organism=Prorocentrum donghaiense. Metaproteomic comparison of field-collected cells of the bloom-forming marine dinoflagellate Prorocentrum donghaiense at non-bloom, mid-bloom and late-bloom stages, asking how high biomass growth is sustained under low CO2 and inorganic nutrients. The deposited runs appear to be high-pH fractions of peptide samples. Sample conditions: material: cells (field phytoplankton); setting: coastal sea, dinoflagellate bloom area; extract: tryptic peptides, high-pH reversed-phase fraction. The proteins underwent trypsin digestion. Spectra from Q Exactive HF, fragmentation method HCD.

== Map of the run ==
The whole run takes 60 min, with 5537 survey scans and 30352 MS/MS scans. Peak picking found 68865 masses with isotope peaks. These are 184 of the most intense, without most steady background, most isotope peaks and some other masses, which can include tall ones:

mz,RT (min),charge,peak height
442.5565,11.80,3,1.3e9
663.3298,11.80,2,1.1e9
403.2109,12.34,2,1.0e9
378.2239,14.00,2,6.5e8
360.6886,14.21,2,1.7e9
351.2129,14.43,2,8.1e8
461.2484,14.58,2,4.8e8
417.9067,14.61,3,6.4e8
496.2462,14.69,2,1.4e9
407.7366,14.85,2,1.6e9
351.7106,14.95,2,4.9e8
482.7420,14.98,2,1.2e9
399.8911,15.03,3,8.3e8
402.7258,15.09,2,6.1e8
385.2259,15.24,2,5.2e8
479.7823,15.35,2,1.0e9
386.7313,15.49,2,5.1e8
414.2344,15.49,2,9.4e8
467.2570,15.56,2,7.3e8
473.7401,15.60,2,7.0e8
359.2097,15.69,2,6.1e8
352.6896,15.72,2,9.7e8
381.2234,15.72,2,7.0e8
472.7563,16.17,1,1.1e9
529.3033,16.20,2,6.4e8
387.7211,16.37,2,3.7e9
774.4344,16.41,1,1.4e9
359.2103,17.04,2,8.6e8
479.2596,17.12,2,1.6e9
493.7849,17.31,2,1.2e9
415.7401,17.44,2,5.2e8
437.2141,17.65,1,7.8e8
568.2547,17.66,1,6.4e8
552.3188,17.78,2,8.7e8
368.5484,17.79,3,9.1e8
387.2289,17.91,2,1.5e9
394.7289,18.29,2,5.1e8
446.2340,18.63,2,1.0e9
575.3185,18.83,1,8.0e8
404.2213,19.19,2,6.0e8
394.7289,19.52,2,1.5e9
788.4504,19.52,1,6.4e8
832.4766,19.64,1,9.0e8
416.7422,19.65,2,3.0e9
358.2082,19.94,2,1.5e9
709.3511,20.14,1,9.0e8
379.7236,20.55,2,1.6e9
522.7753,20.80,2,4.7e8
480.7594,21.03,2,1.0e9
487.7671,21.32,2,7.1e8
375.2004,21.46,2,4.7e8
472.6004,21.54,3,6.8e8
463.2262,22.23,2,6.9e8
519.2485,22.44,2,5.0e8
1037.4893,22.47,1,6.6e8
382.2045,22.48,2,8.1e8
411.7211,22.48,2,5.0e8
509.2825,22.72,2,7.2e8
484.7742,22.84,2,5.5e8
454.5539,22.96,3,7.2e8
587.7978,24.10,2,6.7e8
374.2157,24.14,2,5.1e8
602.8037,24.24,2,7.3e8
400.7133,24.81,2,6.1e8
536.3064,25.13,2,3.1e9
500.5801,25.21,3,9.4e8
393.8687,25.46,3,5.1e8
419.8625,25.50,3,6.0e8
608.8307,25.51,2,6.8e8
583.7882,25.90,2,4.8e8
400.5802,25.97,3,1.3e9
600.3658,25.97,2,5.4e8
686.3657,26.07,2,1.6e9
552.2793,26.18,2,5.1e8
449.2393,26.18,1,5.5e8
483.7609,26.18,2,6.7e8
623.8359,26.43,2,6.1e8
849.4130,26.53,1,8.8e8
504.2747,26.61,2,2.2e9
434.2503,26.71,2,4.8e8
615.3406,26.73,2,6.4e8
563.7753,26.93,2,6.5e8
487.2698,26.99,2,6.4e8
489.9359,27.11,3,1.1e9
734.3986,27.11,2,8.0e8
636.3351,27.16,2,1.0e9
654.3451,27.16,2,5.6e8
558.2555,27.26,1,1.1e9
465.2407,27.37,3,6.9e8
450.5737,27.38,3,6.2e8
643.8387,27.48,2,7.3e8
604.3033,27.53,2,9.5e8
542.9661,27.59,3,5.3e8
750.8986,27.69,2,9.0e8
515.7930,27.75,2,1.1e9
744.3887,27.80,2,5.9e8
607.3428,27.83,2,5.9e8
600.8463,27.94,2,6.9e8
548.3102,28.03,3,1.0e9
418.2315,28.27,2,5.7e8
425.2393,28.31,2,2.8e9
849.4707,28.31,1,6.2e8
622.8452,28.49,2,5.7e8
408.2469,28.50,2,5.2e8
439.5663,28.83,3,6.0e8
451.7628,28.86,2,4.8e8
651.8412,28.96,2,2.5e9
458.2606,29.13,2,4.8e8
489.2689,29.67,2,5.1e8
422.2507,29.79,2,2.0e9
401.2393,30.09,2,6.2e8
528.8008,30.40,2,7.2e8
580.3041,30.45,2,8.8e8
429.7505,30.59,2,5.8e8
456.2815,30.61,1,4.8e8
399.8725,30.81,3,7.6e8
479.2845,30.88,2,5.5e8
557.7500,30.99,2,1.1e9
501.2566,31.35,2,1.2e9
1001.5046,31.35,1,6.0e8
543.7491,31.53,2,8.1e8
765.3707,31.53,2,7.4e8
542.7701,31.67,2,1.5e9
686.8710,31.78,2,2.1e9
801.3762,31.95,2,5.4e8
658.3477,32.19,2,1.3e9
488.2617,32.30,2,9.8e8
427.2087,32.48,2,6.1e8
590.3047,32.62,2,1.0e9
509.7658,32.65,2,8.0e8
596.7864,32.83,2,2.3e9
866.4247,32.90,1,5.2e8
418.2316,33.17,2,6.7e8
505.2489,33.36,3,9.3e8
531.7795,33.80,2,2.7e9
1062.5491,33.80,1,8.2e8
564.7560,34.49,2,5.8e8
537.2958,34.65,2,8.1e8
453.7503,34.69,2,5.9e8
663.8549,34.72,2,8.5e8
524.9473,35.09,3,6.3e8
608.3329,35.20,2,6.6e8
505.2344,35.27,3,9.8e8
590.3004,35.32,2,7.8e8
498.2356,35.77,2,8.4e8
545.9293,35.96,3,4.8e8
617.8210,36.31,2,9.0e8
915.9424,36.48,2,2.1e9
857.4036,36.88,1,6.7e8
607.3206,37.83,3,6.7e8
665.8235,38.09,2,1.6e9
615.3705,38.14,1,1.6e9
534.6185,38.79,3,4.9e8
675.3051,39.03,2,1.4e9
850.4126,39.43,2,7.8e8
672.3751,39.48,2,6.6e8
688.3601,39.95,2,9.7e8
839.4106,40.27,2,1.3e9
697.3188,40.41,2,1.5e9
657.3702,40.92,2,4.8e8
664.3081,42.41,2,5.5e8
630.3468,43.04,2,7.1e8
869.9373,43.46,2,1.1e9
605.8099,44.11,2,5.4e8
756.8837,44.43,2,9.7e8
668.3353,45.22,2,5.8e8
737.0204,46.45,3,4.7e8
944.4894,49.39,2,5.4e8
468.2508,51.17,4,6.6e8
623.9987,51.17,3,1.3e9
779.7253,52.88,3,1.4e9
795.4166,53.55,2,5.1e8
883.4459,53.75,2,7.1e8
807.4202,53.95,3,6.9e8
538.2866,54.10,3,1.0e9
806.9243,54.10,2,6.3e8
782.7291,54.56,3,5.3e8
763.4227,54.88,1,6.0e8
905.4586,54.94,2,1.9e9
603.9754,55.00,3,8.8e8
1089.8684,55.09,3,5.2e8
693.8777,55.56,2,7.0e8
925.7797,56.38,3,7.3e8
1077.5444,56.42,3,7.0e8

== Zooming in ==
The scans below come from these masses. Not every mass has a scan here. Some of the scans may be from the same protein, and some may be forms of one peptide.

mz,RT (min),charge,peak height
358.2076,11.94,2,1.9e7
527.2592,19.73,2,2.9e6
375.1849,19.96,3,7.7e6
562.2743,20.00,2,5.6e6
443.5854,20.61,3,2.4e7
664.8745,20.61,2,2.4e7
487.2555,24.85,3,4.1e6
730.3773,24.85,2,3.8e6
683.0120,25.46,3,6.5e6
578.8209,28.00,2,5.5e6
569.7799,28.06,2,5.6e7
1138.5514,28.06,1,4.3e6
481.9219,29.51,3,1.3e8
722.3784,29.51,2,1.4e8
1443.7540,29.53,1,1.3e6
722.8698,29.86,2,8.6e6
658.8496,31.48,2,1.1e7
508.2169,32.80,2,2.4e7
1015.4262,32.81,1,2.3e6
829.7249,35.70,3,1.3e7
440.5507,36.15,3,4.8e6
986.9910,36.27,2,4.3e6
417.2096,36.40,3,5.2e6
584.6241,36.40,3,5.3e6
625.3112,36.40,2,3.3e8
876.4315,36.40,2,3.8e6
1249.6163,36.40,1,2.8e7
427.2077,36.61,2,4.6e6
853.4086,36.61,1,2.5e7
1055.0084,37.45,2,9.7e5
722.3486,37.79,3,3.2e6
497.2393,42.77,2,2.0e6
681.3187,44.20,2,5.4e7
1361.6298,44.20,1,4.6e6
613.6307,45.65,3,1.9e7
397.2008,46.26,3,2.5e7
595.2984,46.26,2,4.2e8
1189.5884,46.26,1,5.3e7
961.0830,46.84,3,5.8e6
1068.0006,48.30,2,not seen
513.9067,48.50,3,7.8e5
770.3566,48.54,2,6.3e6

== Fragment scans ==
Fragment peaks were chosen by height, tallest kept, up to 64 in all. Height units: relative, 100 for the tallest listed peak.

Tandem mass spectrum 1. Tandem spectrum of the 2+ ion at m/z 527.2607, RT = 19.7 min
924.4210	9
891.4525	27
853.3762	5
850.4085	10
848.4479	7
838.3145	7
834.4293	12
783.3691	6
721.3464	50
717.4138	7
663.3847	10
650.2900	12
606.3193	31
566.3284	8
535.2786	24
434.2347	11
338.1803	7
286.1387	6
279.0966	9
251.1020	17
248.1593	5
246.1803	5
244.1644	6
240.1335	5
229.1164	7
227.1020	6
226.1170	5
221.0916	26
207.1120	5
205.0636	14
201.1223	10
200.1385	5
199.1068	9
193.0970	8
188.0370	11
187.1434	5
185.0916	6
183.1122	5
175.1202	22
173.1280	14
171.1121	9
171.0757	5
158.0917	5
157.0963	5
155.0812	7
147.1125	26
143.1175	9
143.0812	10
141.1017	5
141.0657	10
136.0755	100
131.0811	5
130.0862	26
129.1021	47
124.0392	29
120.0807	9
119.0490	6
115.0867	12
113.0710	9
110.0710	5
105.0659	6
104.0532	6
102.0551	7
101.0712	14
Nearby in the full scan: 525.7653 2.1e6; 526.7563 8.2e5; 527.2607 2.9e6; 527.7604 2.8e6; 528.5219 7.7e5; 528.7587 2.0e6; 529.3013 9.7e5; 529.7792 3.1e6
Assignment: GM[Oxidation]MTEQIVK with an M+1 precursor - 85%
Matched peaks: 101.0712 Imm-Q; 102.0551 Imm-E; 104.0532 Imm-M; 129.1021 y1-H2O; 130.0862 y1-NH3; 141.0657 b2-CH4SO; 147.1125 y1; 205.0636 b2; 244.1644 y4++; 246.1803 y2; 717.4138 y6; 848.4479 y7

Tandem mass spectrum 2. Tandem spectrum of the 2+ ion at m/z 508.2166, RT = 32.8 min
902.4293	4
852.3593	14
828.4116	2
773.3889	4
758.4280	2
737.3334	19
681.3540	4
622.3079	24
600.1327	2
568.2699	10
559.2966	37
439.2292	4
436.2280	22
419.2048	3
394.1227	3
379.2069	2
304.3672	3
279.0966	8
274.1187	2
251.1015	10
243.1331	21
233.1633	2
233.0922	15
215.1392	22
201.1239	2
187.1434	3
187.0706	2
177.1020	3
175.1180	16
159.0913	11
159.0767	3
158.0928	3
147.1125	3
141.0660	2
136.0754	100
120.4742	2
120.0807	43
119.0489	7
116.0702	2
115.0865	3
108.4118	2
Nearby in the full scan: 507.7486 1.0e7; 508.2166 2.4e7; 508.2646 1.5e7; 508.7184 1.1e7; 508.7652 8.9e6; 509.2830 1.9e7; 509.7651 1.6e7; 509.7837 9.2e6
Assignment: YDDWGGFR - 98%
Matched peaks: 120.0807 Imm-F; 136.0754 Imm-Y; 158.0928 y1-NH3; 159.0913 Imm-W; 175.1180 y1; 251.1015 a2; 279.0966 b2; 379.2069 y3; 394.1227 b3; 419.2048 y4-NH3; 436.2280 y4; 622.3079 y5; 737.3334 y6; 852.3593 y7

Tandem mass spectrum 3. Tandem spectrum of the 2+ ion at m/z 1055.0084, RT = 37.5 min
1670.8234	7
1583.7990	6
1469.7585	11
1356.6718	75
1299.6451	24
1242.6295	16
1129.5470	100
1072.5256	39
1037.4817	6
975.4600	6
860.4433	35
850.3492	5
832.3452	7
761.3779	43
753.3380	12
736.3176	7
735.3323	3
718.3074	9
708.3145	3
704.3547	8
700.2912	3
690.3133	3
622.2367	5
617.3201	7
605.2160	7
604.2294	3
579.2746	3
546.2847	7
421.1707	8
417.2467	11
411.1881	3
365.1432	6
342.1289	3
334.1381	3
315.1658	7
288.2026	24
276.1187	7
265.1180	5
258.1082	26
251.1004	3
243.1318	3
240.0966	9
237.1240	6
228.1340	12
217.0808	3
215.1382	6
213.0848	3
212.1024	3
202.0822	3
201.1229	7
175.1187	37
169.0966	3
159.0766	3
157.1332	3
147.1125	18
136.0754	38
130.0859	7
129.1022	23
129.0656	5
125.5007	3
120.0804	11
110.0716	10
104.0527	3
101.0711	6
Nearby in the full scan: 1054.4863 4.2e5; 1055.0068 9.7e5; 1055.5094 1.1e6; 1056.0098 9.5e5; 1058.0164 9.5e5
Assignment: unidentified

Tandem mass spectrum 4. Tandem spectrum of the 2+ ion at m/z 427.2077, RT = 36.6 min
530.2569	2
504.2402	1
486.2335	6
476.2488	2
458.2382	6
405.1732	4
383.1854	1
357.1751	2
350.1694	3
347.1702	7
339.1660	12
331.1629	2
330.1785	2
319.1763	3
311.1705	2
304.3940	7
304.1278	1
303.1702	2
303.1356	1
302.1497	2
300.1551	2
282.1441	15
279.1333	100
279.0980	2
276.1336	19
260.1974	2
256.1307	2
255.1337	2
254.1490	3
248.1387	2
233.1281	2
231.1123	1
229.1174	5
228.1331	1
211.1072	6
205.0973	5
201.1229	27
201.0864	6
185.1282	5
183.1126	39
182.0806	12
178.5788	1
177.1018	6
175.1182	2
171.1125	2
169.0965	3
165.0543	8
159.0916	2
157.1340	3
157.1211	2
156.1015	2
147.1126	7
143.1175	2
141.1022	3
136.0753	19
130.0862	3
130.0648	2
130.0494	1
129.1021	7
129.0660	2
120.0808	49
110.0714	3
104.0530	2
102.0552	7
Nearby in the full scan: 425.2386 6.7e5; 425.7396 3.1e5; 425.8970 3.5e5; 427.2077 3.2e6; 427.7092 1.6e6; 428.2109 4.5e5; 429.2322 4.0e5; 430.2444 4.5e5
Assignment: EVAGFAPY - 99%
Matched peaks: 102.0552 a1; 120.0808 Imm-F; 129.0660 internal AG; 136.0753 Imm-Y; 141.1022 internal AP-CO; 143.1175 internal VA-CO; 169.0965 internal AP; 171.1125 internal VA; 177.1018 internal GF-CO; 182.0806 y1; 201.1229 a2; 205.0973 internal GF; 211.1072 b2-H2O; 228.1331 internal VAG; 229.1174 b2; 276.1336 internal AGF; 279.1333 y2; 282.1441 b3-H2O; 300.1551 b3; 339.1660 b4-H2O; 347.1702 internal AGFA; 350.1694 y3; 357.1751 b4; 476.2488 a5; 486.2335 b5-H2O; 504.2402 b5

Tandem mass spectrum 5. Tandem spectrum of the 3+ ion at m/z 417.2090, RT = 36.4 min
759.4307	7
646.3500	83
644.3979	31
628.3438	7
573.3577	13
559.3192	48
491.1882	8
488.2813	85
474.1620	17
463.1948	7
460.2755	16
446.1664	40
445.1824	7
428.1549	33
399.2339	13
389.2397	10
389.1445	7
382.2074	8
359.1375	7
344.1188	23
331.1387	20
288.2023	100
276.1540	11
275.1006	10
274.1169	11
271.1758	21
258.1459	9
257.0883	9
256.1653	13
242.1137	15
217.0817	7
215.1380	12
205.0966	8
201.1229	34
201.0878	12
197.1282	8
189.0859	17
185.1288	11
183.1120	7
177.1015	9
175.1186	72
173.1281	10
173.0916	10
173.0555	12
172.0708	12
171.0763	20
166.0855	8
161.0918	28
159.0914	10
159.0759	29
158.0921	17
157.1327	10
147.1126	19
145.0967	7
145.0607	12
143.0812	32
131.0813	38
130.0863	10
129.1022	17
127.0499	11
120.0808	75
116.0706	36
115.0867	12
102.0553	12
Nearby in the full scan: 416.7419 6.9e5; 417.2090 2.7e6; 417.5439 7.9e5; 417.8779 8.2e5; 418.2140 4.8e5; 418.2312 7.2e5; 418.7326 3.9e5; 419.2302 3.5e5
Assignment: DGNGFISAAELR - 99%
Matched peaks: 102.0553 Imm-E; 115.0867 internal AA-CO; 120.0808 Imm-F; 131.0813 internal SA-CO; 143.0812 internal AA; 145.0607 a2; 158.0921 y1-NH3; 159.0759 internal SA; 172.0708 internal GN; 173.0555 b2; 173.0916 internal AE-CO; 173.1281 internal IS-CO; 175.1186 y1; 177.1015 internal GF-CO; 183.1120 internal IS-H2O; 201.0878 internal AE; 201.1229 internal IS; 205.0966 internal GF; 271.1758 y2-NH3; 288.2023 y2; 344.1188 b4; 399.2339 y3-H2O; 463.1948 a5; 474.1620 b5-NH3; 488.2813 y4; 491.1882 b5; 559.3192 y5; 628.3438 y6-H2O; 646.3500 y6; 759.4307 y7

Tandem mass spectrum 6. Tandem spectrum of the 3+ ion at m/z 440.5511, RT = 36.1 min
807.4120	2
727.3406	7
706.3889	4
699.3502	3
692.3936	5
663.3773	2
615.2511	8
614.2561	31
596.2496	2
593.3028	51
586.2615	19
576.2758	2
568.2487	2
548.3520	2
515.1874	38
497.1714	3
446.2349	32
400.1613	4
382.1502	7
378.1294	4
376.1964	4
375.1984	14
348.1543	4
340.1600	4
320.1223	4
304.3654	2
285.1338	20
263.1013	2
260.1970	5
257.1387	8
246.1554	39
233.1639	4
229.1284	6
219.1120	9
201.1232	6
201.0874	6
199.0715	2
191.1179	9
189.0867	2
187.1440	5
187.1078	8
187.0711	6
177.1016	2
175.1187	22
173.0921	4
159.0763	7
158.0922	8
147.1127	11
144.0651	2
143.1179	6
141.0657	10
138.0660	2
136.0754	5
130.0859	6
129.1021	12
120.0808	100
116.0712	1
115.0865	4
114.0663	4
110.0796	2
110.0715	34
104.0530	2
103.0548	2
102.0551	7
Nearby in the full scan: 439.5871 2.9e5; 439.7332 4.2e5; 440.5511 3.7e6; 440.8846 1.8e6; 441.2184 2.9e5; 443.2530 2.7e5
Assignment: HFDDVIFAEAR - 99%
Matched peaks: 102.0551 Imm-E; 110.0715 Imm-H; 120.0808 Imm-F; 158.0922 y1-NH3; 173.0921 internal AE-CO; 175.1187 y1; 191.1179 internal FA-CO; 201.0874 internal AE; 219.1120 internal FA; 229.1284 y2-NH3; 246.1554 y2; 257.1387 a2; 263.1013 internal FD; 285.1338 b2; 348.1543 internal FAE; 375.1984 y3; 378.1294 internal FDD; 382.1502 b3-H2O; 400.1613 b3; 446.2349 y4; 515.1874 b4; 576.2758 y5-NH3; 586.2615 a5; 593.3028 y5; 596.2496 b5-H2O; 614.2561 b5; 706.3889 y6; 727.3406 b6

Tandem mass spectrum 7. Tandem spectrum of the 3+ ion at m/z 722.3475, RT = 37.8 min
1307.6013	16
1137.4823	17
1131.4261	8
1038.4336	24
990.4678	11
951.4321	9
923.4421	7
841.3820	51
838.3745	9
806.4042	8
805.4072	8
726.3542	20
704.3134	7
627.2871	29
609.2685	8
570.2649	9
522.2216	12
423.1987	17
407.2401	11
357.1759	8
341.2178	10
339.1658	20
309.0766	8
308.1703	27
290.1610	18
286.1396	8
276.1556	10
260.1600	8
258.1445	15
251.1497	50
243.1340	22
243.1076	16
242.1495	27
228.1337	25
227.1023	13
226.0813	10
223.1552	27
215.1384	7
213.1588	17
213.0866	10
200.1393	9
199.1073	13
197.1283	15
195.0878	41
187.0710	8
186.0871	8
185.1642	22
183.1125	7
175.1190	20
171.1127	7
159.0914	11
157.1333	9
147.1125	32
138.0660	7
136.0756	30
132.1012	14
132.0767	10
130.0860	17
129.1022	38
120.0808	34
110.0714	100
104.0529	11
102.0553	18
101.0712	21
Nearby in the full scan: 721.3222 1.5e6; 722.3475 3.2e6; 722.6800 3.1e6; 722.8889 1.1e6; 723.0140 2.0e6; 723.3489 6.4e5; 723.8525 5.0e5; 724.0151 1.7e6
Assignment: HLGDFGVDPESASHTQINQL - 90%
Matched peaks: 101.0712 Imm-Q; 102.0553 Imm-E; 110.0714 Imm-H; 120.0808 Imm-F; 132.1012 y1; 171.1127 internal LG; 199.1073 internal PE-CO; 200.1393 internal IN-CO; 213.0866 internal DP; 223.1552 a2; 227.1023 internal PE; 228.1337 internal IN; 242.1495 y2-H2O; 243.1076 internal NQ; 243.1340 y2-NH3; 251.1497 b2; 260.1600 y2; 286.1396 internal LGD; 290.1610 b3-H2O; 308.1703 b3; 357.1759 y3-NH3; 423.1987 b4; 570.2649 b5; 627.2871 b6; 726.3542 b7; 841.3820 b8

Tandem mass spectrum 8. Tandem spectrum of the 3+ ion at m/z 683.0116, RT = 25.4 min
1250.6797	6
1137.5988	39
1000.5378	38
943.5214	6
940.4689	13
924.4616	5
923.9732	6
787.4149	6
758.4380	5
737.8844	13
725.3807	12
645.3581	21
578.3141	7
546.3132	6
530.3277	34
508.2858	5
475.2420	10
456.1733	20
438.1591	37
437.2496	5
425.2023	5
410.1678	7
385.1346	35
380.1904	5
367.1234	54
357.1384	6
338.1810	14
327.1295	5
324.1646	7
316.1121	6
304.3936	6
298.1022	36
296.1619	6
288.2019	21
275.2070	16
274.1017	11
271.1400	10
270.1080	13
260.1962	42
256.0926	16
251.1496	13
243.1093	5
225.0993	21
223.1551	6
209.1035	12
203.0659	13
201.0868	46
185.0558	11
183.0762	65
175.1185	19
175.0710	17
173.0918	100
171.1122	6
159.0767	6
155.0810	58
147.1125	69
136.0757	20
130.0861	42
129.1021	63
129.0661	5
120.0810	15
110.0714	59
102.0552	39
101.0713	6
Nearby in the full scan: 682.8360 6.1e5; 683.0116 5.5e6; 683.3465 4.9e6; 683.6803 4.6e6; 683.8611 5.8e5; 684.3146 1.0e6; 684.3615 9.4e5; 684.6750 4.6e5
Assignment: EADSAVSHLHGGQIDGNVIK - 99%
Matched peaks: 101.0713 Imm-Q; 102.0552 a1; 110.0714 Imm-H; 129.1021 y1-H2O; 130.0861 y1-NH3; 147.1125 y1; 159.0767 internal SA; 171.1122 internal AV; 173.0918 a2; 175.0710 internal DS-CO; 183.0762 b2-H2O; 185.0558 internal DS-H2O; 201.0868 b2; 203.0659 internal DS; 223.1551 internal HL-CO; 225.0993 internal SH; 243.1093 internal GGQ; 251.1496 internal HL; 256.0926 internal ADS-H2O; 260.1962 y2; 271.1400 internal GNV; 274.1017 internal ADS; 298.1022 b3-H2O; 316.1121 b3; 324.1646 internal VSH; 338.1810 internal SHL; 385.1346 b4-H2O; 437.2496 internal VSHL; 456.1733 b5-H2O; 475.2420 internal SHLH; 530.3277 y5; 645.3581 y6; 737.8844 y14++; 758.4380 y7; 787.4149 y15++; 923.9732 y18++; 943.5214 y9; 1000.5378 y10; 1137.5988 y11; 1250.6797 y12

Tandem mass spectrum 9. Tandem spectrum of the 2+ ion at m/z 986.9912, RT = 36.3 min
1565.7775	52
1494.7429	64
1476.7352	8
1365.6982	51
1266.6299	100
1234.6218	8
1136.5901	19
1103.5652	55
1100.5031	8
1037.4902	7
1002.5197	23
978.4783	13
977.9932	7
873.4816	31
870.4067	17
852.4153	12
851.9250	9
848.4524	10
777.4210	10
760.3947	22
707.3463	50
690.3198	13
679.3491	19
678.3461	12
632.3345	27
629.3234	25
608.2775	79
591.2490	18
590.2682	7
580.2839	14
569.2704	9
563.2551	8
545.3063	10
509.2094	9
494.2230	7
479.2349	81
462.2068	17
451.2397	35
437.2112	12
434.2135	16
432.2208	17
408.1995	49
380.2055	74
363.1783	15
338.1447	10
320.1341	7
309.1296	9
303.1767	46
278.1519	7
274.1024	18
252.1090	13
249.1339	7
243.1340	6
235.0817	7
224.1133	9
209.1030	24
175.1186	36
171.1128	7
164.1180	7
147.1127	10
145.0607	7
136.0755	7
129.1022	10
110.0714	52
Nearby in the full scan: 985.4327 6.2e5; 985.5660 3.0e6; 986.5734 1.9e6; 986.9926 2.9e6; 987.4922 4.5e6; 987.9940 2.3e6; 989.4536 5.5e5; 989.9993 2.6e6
Assignment: VGNHAEVYTELQSLEQR - 99%
Matched peaks: 110.0714 Imm-H; 129.1022 a2; 136.0755 Imm-Y; 175.1186 y1; 209.1030 internal HA; 224.1133 internal NH-CO; 243.1340 internal EL; 252.1090 internal NH; 303.1767 y2; 309.1296 internal GNH; 320.1341 internal HAE-H2O; 338.1447 internal HAE; 380.2055 a4; 408.1995 b4; 432.2208 y3; 437.2112 internal HAEV; 451.2397 a5; 462.2068 b5-NH3; 479.2349 b5; 545.3063 y4; 580.2839 a6; 590.2682 b6-H2O; 591.2490 b6-NH3; 608.2775 b6; 632.3345 y5; 679.3491 a7; 690.3198 b7-NH3; 707.3463 b7; 760.3947 y6; 851.9250 y14++; 870.4067 b8; 873.4816 y7; 978.4783 p-NH3++; 1002.5197 y8; 1100.5031 b10; 1103.5652 y9; 1266.6299 y10; 1365.6982 y11; 1476.7352 y12-H2O; 1494.7429 y12; 1565.7775 y13

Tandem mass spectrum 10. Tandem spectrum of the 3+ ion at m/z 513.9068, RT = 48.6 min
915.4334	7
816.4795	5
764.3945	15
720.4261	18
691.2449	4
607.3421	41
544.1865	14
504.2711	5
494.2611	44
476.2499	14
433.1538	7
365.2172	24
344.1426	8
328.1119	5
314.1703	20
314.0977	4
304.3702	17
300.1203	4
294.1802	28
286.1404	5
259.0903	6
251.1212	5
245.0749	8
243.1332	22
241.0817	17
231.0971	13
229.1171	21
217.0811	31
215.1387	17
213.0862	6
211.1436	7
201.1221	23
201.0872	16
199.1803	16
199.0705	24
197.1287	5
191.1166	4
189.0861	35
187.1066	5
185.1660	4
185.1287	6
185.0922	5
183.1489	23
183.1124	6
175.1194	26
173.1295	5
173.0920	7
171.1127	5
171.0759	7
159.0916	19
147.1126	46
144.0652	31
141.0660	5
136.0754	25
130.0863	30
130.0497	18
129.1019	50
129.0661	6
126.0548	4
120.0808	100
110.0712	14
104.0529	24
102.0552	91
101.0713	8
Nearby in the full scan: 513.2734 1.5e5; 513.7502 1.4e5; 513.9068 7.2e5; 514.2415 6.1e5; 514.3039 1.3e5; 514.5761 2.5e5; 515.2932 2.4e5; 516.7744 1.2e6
Assignment: DTDTEEELIEAFK - 99%
Matched peaks: 102.0552 Imm-E; 120.0808 Imm-F; 129.1019 y1-H2O; 130.0863 y1-NH3; 147.1126 y1; 173.0920 internal EA-CO; 183.1124 y3++; 189.0861 a2; 199.0705 b2-H2O; 201.0872 internal EA; 213.0862 internal TE-H2O; 215.1387 internal EL-CO; 217.0811 b2; 231.0971 internal TE; 241.0817 internal EE-H2O; 243.1332 internal EL; 259.0903 internal EE; 294.1802 y2; 314.0977 b3-H2O; 314.1703 internal IEA; 365.2172 y3; 433.1538 b4; 476.2499 y4-H2O; 494.2611 y4; 544.1865 b5-H2O; 607.3421 y5; 691.2449 b6; 720.4261 y6

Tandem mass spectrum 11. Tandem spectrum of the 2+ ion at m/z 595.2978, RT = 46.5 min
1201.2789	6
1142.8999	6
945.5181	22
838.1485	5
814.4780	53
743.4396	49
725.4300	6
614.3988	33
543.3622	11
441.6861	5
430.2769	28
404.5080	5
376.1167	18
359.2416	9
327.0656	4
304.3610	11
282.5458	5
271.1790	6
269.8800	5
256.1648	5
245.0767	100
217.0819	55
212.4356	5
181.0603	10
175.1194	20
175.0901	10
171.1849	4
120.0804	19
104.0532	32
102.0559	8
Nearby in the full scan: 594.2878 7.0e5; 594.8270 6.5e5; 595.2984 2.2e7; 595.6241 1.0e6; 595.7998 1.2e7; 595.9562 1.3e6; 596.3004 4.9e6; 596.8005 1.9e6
Assignment: DEMAEALAALR - 99%
Matched peaks: 102.0559 Imm-E; 104.0532 Imm-M; 175.1194 y1; 217.0819 a2; 245.0767 b2; 256.1648 internal ALA; 271.1790 y2-NH3; 359.2416 y3; 376.1167 b3; 430.2769 y4; 543.3622 y5; 614.3988 y6; 725.4300 y7-H2O; 743.4396 y7; 814.4780 y8; 945.5181 y9

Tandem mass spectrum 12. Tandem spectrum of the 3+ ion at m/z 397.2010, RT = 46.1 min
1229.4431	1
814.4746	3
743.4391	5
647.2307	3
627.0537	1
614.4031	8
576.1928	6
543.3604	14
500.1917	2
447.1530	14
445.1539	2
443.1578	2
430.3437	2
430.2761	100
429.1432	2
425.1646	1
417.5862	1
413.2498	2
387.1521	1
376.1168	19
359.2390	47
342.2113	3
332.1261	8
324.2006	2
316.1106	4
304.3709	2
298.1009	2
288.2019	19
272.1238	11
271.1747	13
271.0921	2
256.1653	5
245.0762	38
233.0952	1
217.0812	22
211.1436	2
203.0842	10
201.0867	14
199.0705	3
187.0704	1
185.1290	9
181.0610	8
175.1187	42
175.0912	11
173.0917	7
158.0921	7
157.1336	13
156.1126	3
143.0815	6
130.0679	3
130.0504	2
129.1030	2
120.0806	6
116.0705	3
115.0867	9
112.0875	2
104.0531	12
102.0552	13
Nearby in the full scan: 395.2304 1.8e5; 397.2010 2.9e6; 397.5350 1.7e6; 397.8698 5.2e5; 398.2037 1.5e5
Same neutral mass as scan 11, in a different charge state and at about the same time. The peaks in common include that scan's b3, y1, y3, y4, y5, y6, y7 and y8.
Assignment: DEMAEALAALR - 99%
Matched peaks: 102.0552 Imm-E; 104.0531 Imm-M; 112.0875 Imm-R-NH3; 115.0867 internal AA-CO; 143.0815 internal AA; 157.1336 internal AL-CO; 158.0921 y1-NH3; 173.0917 internal AE-CO; 175.0912 internal MA-CO; 175.1187 y1; 185.1290 internal AL; 201.0867 internal AE; 203.0842 internal MA; 217.0812 a2; 245.0762 b2; 256.1653 internal ALA; 271.1747 y2-NH3; 272.1238 internal AEA; 288.2019 y2; 332.1261 internal EMA; 342.2113 y3-NH3; 359.2390 y3; 376.1168 b3; 413.2498 y4-NH3; 429.1432 b4-H2O; 430.2761 y4; 447.1530 b4; 543.3604 y5; 576.1928 b5; 614.4031 y6; 647.2307 b6; 743.4391 y7; 814.4746 y8

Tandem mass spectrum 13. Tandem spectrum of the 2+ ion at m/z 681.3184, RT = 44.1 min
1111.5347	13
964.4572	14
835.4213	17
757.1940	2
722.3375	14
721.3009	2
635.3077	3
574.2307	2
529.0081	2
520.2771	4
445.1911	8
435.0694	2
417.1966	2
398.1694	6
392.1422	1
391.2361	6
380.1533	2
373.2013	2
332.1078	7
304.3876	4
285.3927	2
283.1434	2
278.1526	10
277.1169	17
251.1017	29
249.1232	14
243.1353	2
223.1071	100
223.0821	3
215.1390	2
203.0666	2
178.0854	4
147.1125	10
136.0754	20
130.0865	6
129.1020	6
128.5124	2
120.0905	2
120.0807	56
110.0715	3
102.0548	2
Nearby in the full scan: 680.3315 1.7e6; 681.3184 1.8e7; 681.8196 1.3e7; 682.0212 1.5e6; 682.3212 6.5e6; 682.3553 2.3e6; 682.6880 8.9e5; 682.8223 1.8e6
Assignment: SYFELSN[Deamidated]EIMK - 99%
Matched peaks: 102.0548 Imm-E; 120.0807 Imm-F; 129.1020 y1-H2O; 130.0865 y1-NH3; 136.0754 Imm-Y; 147.1125 y1; 203.0666 internal SN[Deamidated]; 215.1390 internal EL-CO; 223.1071 a2; 243.1353 internal EL; 249.1232 internal FE-CO; 251.1017 b2; 277.1169 internal FE; 278.1526 y2; 332.1078 internal SN[Deamidated]E; 391.2361 y3; 398.1694 b3; 445.1911 internal ELSN[Deamidated]; 520.2771 y4; 635.3077 y5; 722.3375 y6; 835.4213 y7; 964.4572 y8; 1111.5347 y9

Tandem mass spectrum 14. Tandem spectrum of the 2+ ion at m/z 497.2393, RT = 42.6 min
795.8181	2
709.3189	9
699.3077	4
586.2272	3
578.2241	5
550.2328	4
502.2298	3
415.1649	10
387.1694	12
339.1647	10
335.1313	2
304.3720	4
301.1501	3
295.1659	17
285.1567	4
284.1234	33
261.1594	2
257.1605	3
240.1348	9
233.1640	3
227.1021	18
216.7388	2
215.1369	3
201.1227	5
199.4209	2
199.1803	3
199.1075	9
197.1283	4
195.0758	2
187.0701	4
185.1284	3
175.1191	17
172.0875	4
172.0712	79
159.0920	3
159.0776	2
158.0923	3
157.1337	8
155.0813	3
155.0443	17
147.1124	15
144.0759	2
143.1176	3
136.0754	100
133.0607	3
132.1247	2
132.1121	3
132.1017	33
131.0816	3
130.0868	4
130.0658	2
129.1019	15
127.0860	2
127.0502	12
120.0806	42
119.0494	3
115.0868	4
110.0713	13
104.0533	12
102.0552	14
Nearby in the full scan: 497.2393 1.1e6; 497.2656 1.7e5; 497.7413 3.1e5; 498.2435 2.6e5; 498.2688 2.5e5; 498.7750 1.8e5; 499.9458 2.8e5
Assignment: no reliable match

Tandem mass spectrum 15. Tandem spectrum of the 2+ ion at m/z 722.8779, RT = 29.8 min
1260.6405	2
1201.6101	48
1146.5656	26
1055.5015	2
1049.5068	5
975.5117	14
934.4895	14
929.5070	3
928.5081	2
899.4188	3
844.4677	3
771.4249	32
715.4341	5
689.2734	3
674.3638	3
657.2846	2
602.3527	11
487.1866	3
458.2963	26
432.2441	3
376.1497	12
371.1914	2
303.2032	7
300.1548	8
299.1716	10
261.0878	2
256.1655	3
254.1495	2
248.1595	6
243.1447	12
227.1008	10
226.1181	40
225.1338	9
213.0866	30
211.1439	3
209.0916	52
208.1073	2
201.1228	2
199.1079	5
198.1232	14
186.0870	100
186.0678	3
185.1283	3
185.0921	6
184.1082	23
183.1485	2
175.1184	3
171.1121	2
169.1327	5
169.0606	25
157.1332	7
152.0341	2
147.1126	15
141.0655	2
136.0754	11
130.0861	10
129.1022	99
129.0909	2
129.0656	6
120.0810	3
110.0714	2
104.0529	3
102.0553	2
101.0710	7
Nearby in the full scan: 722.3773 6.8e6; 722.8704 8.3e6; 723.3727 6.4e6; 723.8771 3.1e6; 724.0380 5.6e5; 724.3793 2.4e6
Assignment: NKPEMEIGLEGVK with an M+1 precursor - 99%
Matched peaks: 102.0553 Imm-E; 104.0529 Imm-M; 129.1022 y1-H2O; 130.0861 y1-NH3; 147.1126 y1; 225.1338 b2-H2O; 226.1181 b2-NH3; 243.1447 b2; 300.1548 internal EIG; 303.2032 y3; 432.2441 y4; 487.1866 internal PEME; 602.3527 y6; 715.4341 y7; 844.4677 y8; 899.4188 b8; 975.5117 y9; 1201.6101 y11

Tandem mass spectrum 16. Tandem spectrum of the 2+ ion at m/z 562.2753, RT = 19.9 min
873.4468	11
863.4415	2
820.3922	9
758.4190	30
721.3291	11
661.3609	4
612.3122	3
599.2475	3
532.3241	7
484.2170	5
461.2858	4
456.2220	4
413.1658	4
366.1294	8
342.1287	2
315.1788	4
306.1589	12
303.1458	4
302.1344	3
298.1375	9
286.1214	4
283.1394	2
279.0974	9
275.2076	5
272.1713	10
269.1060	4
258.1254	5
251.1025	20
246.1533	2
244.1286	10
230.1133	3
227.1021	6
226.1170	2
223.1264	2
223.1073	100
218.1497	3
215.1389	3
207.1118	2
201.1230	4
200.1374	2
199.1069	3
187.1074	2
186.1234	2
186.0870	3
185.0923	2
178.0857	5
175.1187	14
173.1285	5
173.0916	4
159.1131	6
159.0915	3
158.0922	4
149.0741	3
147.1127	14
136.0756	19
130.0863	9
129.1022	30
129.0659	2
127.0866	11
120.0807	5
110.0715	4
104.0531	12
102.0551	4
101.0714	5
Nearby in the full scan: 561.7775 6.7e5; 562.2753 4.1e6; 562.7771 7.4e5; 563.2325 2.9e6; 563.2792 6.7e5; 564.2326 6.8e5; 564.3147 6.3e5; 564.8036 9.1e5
Assignment: SYDPEAWKK - 98%
Matched peaks: 102.0551 Imm-E; 129.1022 y1-H2O; 130.0863 y1-NH3; 136.0756 Imm-Y; 147.1127 y1; 159.0915 Imm-W; 199.1069 internal PE-CO; 223.1073 a2; 227.1021 internal PE; 251.1025 b2; 258.1254 internal AW; 275.2076 y2; 279.0974 internal YD; 298.1375 internal PEA; 315.1788 internal WK; 342.1287 internal DPE; 366.1294 b3; 413.1658 internal DPEA; 461.2858 y3; 484.2170 internal PEAW; 532.3241 y4; 612.3122 internal PEAWK; 661.3609 y5; 758.4190 y6; 873.4468 y7

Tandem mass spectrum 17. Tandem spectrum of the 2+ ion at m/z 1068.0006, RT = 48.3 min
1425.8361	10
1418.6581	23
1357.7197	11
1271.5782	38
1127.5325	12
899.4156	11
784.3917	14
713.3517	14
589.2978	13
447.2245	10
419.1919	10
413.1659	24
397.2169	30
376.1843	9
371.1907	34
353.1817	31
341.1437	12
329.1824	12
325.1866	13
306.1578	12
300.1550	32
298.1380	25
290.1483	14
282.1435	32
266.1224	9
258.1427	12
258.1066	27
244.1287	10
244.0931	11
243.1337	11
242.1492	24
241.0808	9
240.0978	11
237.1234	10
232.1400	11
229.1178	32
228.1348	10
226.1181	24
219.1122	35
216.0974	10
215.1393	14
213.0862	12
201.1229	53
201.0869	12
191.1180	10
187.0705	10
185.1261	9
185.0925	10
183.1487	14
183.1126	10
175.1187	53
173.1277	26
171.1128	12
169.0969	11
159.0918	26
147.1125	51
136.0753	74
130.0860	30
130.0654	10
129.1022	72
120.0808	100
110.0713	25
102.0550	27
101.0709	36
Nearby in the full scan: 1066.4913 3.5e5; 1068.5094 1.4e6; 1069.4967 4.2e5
Assignment: EVAAFAQFGSDLDASTQHQL - 99%
Matched peaks: 101.0709 Imm-Q; 102.0550 a1; 110.0713 Imm-H; 120.0808 Imm-F; 201.1229 a2; 229.1178 b2; 242.1492 y2-H2O; 243.1337 y2-NH3; 282.1435 b3-H2O; 290.1483 internal AAF; 300.1550 b3; 353.1817 b4-H2O; 371.1907 b4; 397.2169 y3; 589.2978 b6; 713.3517 y6; 784.3917 y7; 899.4156 y8; 1127.5325 y10; 1271.5782 y12; 1418.6581 y13

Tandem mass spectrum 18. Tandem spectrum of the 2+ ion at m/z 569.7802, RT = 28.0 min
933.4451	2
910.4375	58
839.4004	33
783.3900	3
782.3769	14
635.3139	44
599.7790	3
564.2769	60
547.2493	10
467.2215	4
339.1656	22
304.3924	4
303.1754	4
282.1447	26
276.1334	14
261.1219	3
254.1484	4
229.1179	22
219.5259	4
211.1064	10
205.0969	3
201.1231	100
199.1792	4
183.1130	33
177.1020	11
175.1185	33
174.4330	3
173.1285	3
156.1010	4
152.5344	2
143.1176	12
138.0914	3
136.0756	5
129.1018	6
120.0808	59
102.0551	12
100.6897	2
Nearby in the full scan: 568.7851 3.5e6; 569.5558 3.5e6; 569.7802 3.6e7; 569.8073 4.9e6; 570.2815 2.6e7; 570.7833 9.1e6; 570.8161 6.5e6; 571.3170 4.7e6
Compared with scan 4, this peptide measures about 285.15 Da heavier. Recurring here: that scan's b2. Moved by the same mass: scan 4's y1 to 467.2215 (y3 here), y2 to 564.2769 (y4 here), y3 to 635.3139 (y5 here).
Assignment: EVAGFAPYER - 99%
Matched peaks: 102.0551 a1; 120.0808 Imm-F; 136.0756 Imm-Y; 175.1185 y1; 177.1020 internal GF-CO; 201.1231 a2; 205.0969 internal GF; 211.1064 b2-H2O; 229.1179 b2; 261.1219 internal PY; 276.1334 internal AGF; 282.1447 b3-H2O; 339.1656 b4-H2O; 467.2215 y3; 547.2493 y4-NH3; 564.2769 y4; 635.3139 y5; 782.3769 y6; 839.4004 y7; 910.4375 y8

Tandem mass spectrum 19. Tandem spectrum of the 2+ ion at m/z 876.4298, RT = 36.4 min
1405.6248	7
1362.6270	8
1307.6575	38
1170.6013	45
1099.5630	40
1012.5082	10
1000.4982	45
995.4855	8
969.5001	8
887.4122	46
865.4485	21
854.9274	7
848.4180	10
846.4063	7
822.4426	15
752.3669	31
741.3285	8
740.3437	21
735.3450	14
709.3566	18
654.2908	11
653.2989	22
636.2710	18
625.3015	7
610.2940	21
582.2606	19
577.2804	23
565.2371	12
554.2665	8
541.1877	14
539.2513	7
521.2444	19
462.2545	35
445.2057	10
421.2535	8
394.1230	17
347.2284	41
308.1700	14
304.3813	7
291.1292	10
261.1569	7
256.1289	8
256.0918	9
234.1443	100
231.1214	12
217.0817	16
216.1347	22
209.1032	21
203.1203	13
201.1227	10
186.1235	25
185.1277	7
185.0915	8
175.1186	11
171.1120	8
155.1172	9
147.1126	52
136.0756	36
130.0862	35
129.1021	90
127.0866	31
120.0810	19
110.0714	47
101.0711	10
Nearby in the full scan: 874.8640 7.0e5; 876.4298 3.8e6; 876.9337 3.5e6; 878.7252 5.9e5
Assignment: DTGK[Carbamyl]HAVIFYDDLSK - 90%
Matched peaks: 110.0714 Imm-H; 120.0810 Imm-F; 129.1021 y1-H2O; 130.0862 y1-NH3; 136.0756 Imm-Y; 147.1126 y1; 171.1120 internal AV; 201.1227 internal LS; 209.1032 internal HA; 216.1347 y2-H2O; 217.0817 b2; 234.1443 y2; 256.0918 b3-H2O; 261.1569 internal IF; 308.1700 internal HAV; 347.2284 y3; 394.1230 internal YDD; 421.2535 internal HAVI; 445.2057 b4; 462.2545 y4; 539.2513 internal IFYD; 541.1877 internal FYDD; 554.2665 a5; 565.2371 b5-NH3; 577.2804 y5; 582.2606 b5; 625.3015 a6; 636.2710 b6-NH3; 653.2989 b6; 735.3450 b7-NH3; 740.3437 y6; 752.3669 b7; 848.4180 b8-NH3; 865.4485 b8; 887.4122 y7; 995.4855 b9-NH3; 1000.4982 y8; 1099.5630 y9; 1170.6013 y10; 1307.6575 y11; 1405.6248 b12

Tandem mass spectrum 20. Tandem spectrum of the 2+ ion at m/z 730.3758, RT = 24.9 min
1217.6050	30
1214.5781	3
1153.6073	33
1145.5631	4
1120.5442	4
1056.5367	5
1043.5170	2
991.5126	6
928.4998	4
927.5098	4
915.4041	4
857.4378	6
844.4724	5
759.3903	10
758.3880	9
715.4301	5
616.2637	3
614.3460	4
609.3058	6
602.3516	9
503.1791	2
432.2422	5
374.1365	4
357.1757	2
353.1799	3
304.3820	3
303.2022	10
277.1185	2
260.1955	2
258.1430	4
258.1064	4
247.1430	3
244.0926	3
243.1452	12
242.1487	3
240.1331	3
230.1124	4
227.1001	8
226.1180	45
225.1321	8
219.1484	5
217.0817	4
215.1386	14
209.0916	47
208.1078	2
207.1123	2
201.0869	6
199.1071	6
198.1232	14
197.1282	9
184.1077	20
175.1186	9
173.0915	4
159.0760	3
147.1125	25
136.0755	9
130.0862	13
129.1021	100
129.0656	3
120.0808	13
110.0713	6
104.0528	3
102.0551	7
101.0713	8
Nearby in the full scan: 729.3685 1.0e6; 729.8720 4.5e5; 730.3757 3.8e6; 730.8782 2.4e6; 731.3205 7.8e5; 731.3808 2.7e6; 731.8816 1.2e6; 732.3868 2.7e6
Assignment: NKPEM[Oxidation]EIGLEGVK - 99%
Matched peaks: 102.0551 Imm-E; 104.0528 Imm-M; 129.1021 y1-H2O; 130.0862 y1-NH3; 147.1125 y1; 225.1321 b2-H2O; 226.1180 b2-NH3; 243.1452 b2; 303.2022 y3; 357.1757 internal GLEG; 374.1365 internal PEM[Oxidation]; 432.2422 y4; 503.1791 internal PEM[Oxidation]E; 602.3516 y6; 609.3058 y11++; 616.2637 b5; 715.4301 y7; 844.4724 y8; 927.5098 y9-CH4SO; 991.5126 y9; 1120.5442 y10; 1153.6073 y11-CH4SO; 1214.5781 b11; 1217.6050 y11

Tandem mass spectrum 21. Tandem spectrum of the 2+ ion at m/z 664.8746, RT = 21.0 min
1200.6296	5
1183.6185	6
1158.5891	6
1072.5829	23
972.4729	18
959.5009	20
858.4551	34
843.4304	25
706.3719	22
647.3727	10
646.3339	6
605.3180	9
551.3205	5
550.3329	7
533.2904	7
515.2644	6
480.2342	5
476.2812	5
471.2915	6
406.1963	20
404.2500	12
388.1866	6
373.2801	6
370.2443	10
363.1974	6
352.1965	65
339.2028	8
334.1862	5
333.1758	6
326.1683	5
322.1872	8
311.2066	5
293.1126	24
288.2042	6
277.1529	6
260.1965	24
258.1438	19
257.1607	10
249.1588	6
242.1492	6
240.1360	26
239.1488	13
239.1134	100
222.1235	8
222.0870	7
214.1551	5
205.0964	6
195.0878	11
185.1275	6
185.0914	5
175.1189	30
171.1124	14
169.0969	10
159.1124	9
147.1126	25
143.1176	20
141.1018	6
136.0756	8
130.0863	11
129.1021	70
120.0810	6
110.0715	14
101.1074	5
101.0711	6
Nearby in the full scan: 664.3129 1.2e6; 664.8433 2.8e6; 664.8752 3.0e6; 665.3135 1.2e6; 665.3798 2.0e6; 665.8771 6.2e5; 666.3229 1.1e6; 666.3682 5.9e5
Assignment: KQITPEVESGLK - 99%
Matched peaks: 101.0711 Imm-Q; 101.1074 a1; 129.1021 y1-H2O; 130.0863 y1-NH3; 147.1126 y1; 239.1488 b2-H2O; 240.1360 b2-NH3; 257.1607 b2; 258.1438 internal SGL; 260.1965 y2; 326.1683 internal PEV; 370.2443 b3; 404.2500 y4; 471.2915 b4; 533.2904 y5; 550.3329 b5-H2O; 551.3205 b5-NH3; 858.4551 y8; 959.5009 y9; 1072.5829 y10; 1183.6185 y11-NH3

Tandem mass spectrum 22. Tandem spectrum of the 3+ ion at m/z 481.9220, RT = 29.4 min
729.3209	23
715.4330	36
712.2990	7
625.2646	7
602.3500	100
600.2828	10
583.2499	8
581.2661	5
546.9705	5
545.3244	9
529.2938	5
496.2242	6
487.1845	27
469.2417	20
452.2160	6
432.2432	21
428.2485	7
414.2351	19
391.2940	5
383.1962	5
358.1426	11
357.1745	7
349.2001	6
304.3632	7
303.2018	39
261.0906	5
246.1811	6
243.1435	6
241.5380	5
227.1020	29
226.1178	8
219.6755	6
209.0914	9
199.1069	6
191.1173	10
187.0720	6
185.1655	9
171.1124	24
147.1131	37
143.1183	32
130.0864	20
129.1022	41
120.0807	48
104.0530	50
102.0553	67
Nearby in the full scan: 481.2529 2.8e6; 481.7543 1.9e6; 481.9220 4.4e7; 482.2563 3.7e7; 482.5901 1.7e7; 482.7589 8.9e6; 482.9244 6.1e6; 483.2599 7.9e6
Against scan 20, this peptide measures about 15.99 Da lighter. The peaks in common include that scan's b2, y1, y3, y4, y6 and y7. Moved by the same mass: that scan's b5 to 600.2828.
Assignment: NKPEMEIGLEGVK - 99%
Matched peaks: 102.0553 Imm-E; 104.0530 Imm-M; 129.1022 y1-H2O; 130.0864 y1-NH3; 143.1183 internal IG-CO; 147.1131 y1; 171.1124 internal IG; 187.0720 internal EG; 199.1069 internal PE-CO; 209.0914 internal PE-H2O; 226.1178 b2-NH3; 227.1020 internal PE; 243.1435 b2; 246.1811 y2; 261.0906 internal EM; 303.2018 y3; 357.1745 internal GLEG; 358.1426 internal PEM; 414.2351 y4-H2O; 432.2432 y4; 452.2160 b4-NH3; 469.2417 b4; 487.1845 internal PEME; 545.3244 y5; 583.2499 b5-NH3; 600.2828 b5; 602.3500 y6; 712.2990 b6-NH3; 715.4330 y7; 729.3209 b6

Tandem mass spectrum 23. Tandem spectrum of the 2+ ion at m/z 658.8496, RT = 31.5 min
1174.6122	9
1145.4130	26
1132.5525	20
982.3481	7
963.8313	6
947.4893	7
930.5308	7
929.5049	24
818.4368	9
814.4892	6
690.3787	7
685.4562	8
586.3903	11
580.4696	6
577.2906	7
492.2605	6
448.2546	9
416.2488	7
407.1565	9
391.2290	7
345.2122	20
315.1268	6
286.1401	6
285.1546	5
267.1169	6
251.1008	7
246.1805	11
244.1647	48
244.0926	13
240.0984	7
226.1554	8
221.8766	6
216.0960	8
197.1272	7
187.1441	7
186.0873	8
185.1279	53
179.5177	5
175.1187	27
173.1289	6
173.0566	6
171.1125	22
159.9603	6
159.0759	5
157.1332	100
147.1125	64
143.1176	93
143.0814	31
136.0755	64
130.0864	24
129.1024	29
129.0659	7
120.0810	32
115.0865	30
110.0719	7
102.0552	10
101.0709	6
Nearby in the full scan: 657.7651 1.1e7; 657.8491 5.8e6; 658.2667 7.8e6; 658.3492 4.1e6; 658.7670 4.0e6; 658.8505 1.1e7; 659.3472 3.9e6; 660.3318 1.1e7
Assignment: AIANEQLEGFPK - 90%
Matched peaks: 101.0709 Imm-Q; 102.0552 Imm-E; 120.0810 Imm-F; 129.1024 y1-H2O; 130.0864 y1-NH3; 147.1125 y1; 157.1332 a2; 185.1279 b2; 226.1554 y2-H2O; 244.1647 y2; 315.1268 internal ANE; 391.2290 y3; 448.2546 y4; 577.2906 y5; 690.3787 y6; 818.4368 y7; 947.4893 y8; 1132.5525 y10

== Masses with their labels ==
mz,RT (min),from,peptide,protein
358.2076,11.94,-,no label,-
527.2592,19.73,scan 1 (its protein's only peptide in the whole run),GM[Oxidation]MTEQIVK with an M+1 precursor,"Succinate dehydrogenase [ubiquinone] iron-sulfur subunit, mitochondrial (A0ABN9UGU4) (rests on one peptide)"
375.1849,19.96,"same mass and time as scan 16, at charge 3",SYDPEAWKK,a variant or close relative of ABC transporter domain-containing protein (A0ABN9RVK7)
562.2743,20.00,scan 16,SYDPEAWKK,a variant or close relative of ABC transporter domain-containing protein (A0ABN9RVK7)
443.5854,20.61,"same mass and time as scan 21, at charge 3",KQITPEVESGLK,ATP synthase subunit alpha (A0ABN9PDD5)
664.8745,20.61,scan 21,KQITPEVESGLK,ATP synthase subunit alpha (A0ABN9PDD5)
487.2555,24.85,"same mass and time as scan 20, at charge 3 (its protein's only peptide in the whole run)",NKPEM[Oxidation]EIGLEGVK,Uncharacterized protein (A0ABN9WKM9) (rests on one peptide)
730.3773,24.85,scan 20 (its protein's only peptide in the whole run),NKPEM[Oxidation]EIGLEGVK,Uncharacterized protein (A0ABN9WKM9) (rests on one peptide)
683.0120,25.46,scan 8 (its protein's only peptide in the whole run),EADSAVSHLHGGQIDGNVIK,RRM domain-containing protein (A0ABN9X9E7) (rests on one peptide)
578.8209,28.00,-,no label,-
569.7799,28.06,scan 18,EVAGFAPYER,60S ribosomal protein L36 (A0ABN9XRC4)
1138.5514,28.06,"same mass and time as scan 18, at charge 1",EVAGFAPYER,60S ribosomal protein L36 (A0ABN9XRC4)
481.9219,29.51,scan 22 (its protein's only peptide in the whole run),NKPEMEIGLEGVK,Uncharacterized protein (A0ABN9WKM9) (rests on one peptide)
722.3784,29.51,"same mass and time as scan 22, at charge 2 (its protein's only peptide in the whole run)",NKPEMEIGLEGVK,Uncharacterized protein (A0ABN9WKM9) (rests on one peptide)
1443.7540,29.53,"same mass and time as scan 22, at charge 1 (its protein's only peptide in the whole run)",NKPEMEIGLEGVK,Uncharacterized protein (A0ABN9WKM9) (rests on one peptide)
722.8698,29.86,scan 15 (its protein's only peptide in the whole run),NKPEMEIGLEGVK with an M+1 precursor,Uncharacterized protein (A0ABN9WKM9) (rests on one peptide)
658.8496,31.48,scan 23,AIANEQLEGFPK,ABC transporter domain-containing protein (A0ABN9RVK7)
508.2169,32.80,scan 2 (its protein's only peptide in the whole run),YDDWGGFR,RRM domain-containing protein (A0ABN9TFZ1) (rests on one peptide)
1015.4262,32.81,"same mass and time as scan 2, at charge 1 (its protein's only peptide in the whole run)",YDDWGGFR,RRM domain-containing protein (A0ABN9TFZ1) (rests on one peptide)
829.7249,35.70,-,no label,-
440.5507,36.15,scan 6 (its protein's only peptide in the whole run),HFDDVIFAEAR,Uncharacterized protein (A0ABN9UPE8) (rests on one peptide)
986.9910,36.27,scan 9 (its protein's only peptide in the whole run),VGNHAEVYTELQSLEQR,a variant or close relative of 2'-phosphotransferase (A0ABN9RP14) (rests on one peptide)
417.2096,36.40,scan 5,DGNGFISAAELR,Calmodulin (A0A860MXI6)
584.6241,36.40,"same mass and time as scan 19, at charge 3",DTGK[Carbamyl]HAVIFYDDLSK,ATP synthase subunit alpha (A0ABN9PDD5)
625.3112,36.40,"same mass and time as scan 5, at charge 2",DGNGFISAAELR,Calmodulin (A0A860MXI6)
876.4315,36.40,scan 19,DTGK[Carbamyl]HAVIFYDDLSK,ATP synthase subunit alpha (A0ABN9PDD5)
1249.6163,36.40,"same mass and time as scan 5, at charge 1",DGNGFISAAELR,Calmodulin (A0A860MXI6)
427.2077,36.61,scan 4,EVAGFAPY,60S ribosomal protein L36 (A0ABN9XRC4)
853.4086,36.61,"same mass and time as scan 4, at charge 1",EVAGFAPY,60S ribosomal protein L36 (A0ABN9XRC4)
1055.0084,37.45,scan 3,no label,-
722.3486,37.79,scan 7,HLGDFGVDPESASHTQINQL,ABC transporter domain-containing protein (A0ABN9RVK7)
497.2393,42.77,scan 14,no label,-
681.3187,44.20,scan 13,SYFELSN[Deamidated]EIMK,ABC transporter domain-containing protein (A0ABN9RVK7)
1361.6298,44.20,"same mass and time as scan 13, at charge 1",SYFELSN[Deamidated]EIMK,ABC transporter domain-containing protein (A0ABN9RVK7)
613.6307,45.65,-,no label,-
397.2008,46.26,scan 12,DEMAEALAALR,60S ribosomal protein L36 (A0ABN9XRC4)
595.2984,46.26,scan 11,DEMAEALAALR,60S ribosomal protein L36 (A0ABN9XRC4)
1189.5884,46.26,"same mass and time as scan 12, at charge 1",DEMAEALAALR,60S ribosomal protein L36 (A0ABN9XRC4)
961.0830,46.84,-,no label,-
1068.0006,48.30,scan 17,EVAAFAQFGSDLDASTQHQL,ATP synthase subunit alpha (A0ABN9PDD5)
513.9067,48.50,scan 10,DTDTEEELIEAFK,Calmodulin (A0A860MXI6)
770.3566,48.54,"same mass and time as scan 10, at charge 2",DTDTEEELIEAFK,Calmodulin (A0A860MXI6)

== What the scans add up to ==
- Scans 4, 11, 12 and 18: 3 peptides of 60S ribosomal protein L36 (PCOR1329_LOCUS79113, A0ABN9XRC4, Prorocentrum cordatum). These scans cover residues 331-340 and 376-386 of its 447 residues.
- Scans 5 and 10: 2 peptides of Calmodulin (A0A860MXI6, Prorocentrum micans). These scans cover residues 79-91 and 96-107 of its 149 residues.
- Scans 7, 13, 16 and 23: 4 peptides of ABC transporter domain-containing protein (PCOR1329_LOCUS23944, A0ABN9RVK7, Prorocentrum cordatum) or of its close relatives.
- Scans 17, 19 and 21: 3 peptides of ATP synthase subunit alpha (PCOR1329_LOCUS89, A0ABN9PDD5, Prorocentrum cordatum). These scans cover residues 310-324, 451-470 and 541-552 of its 569 residues.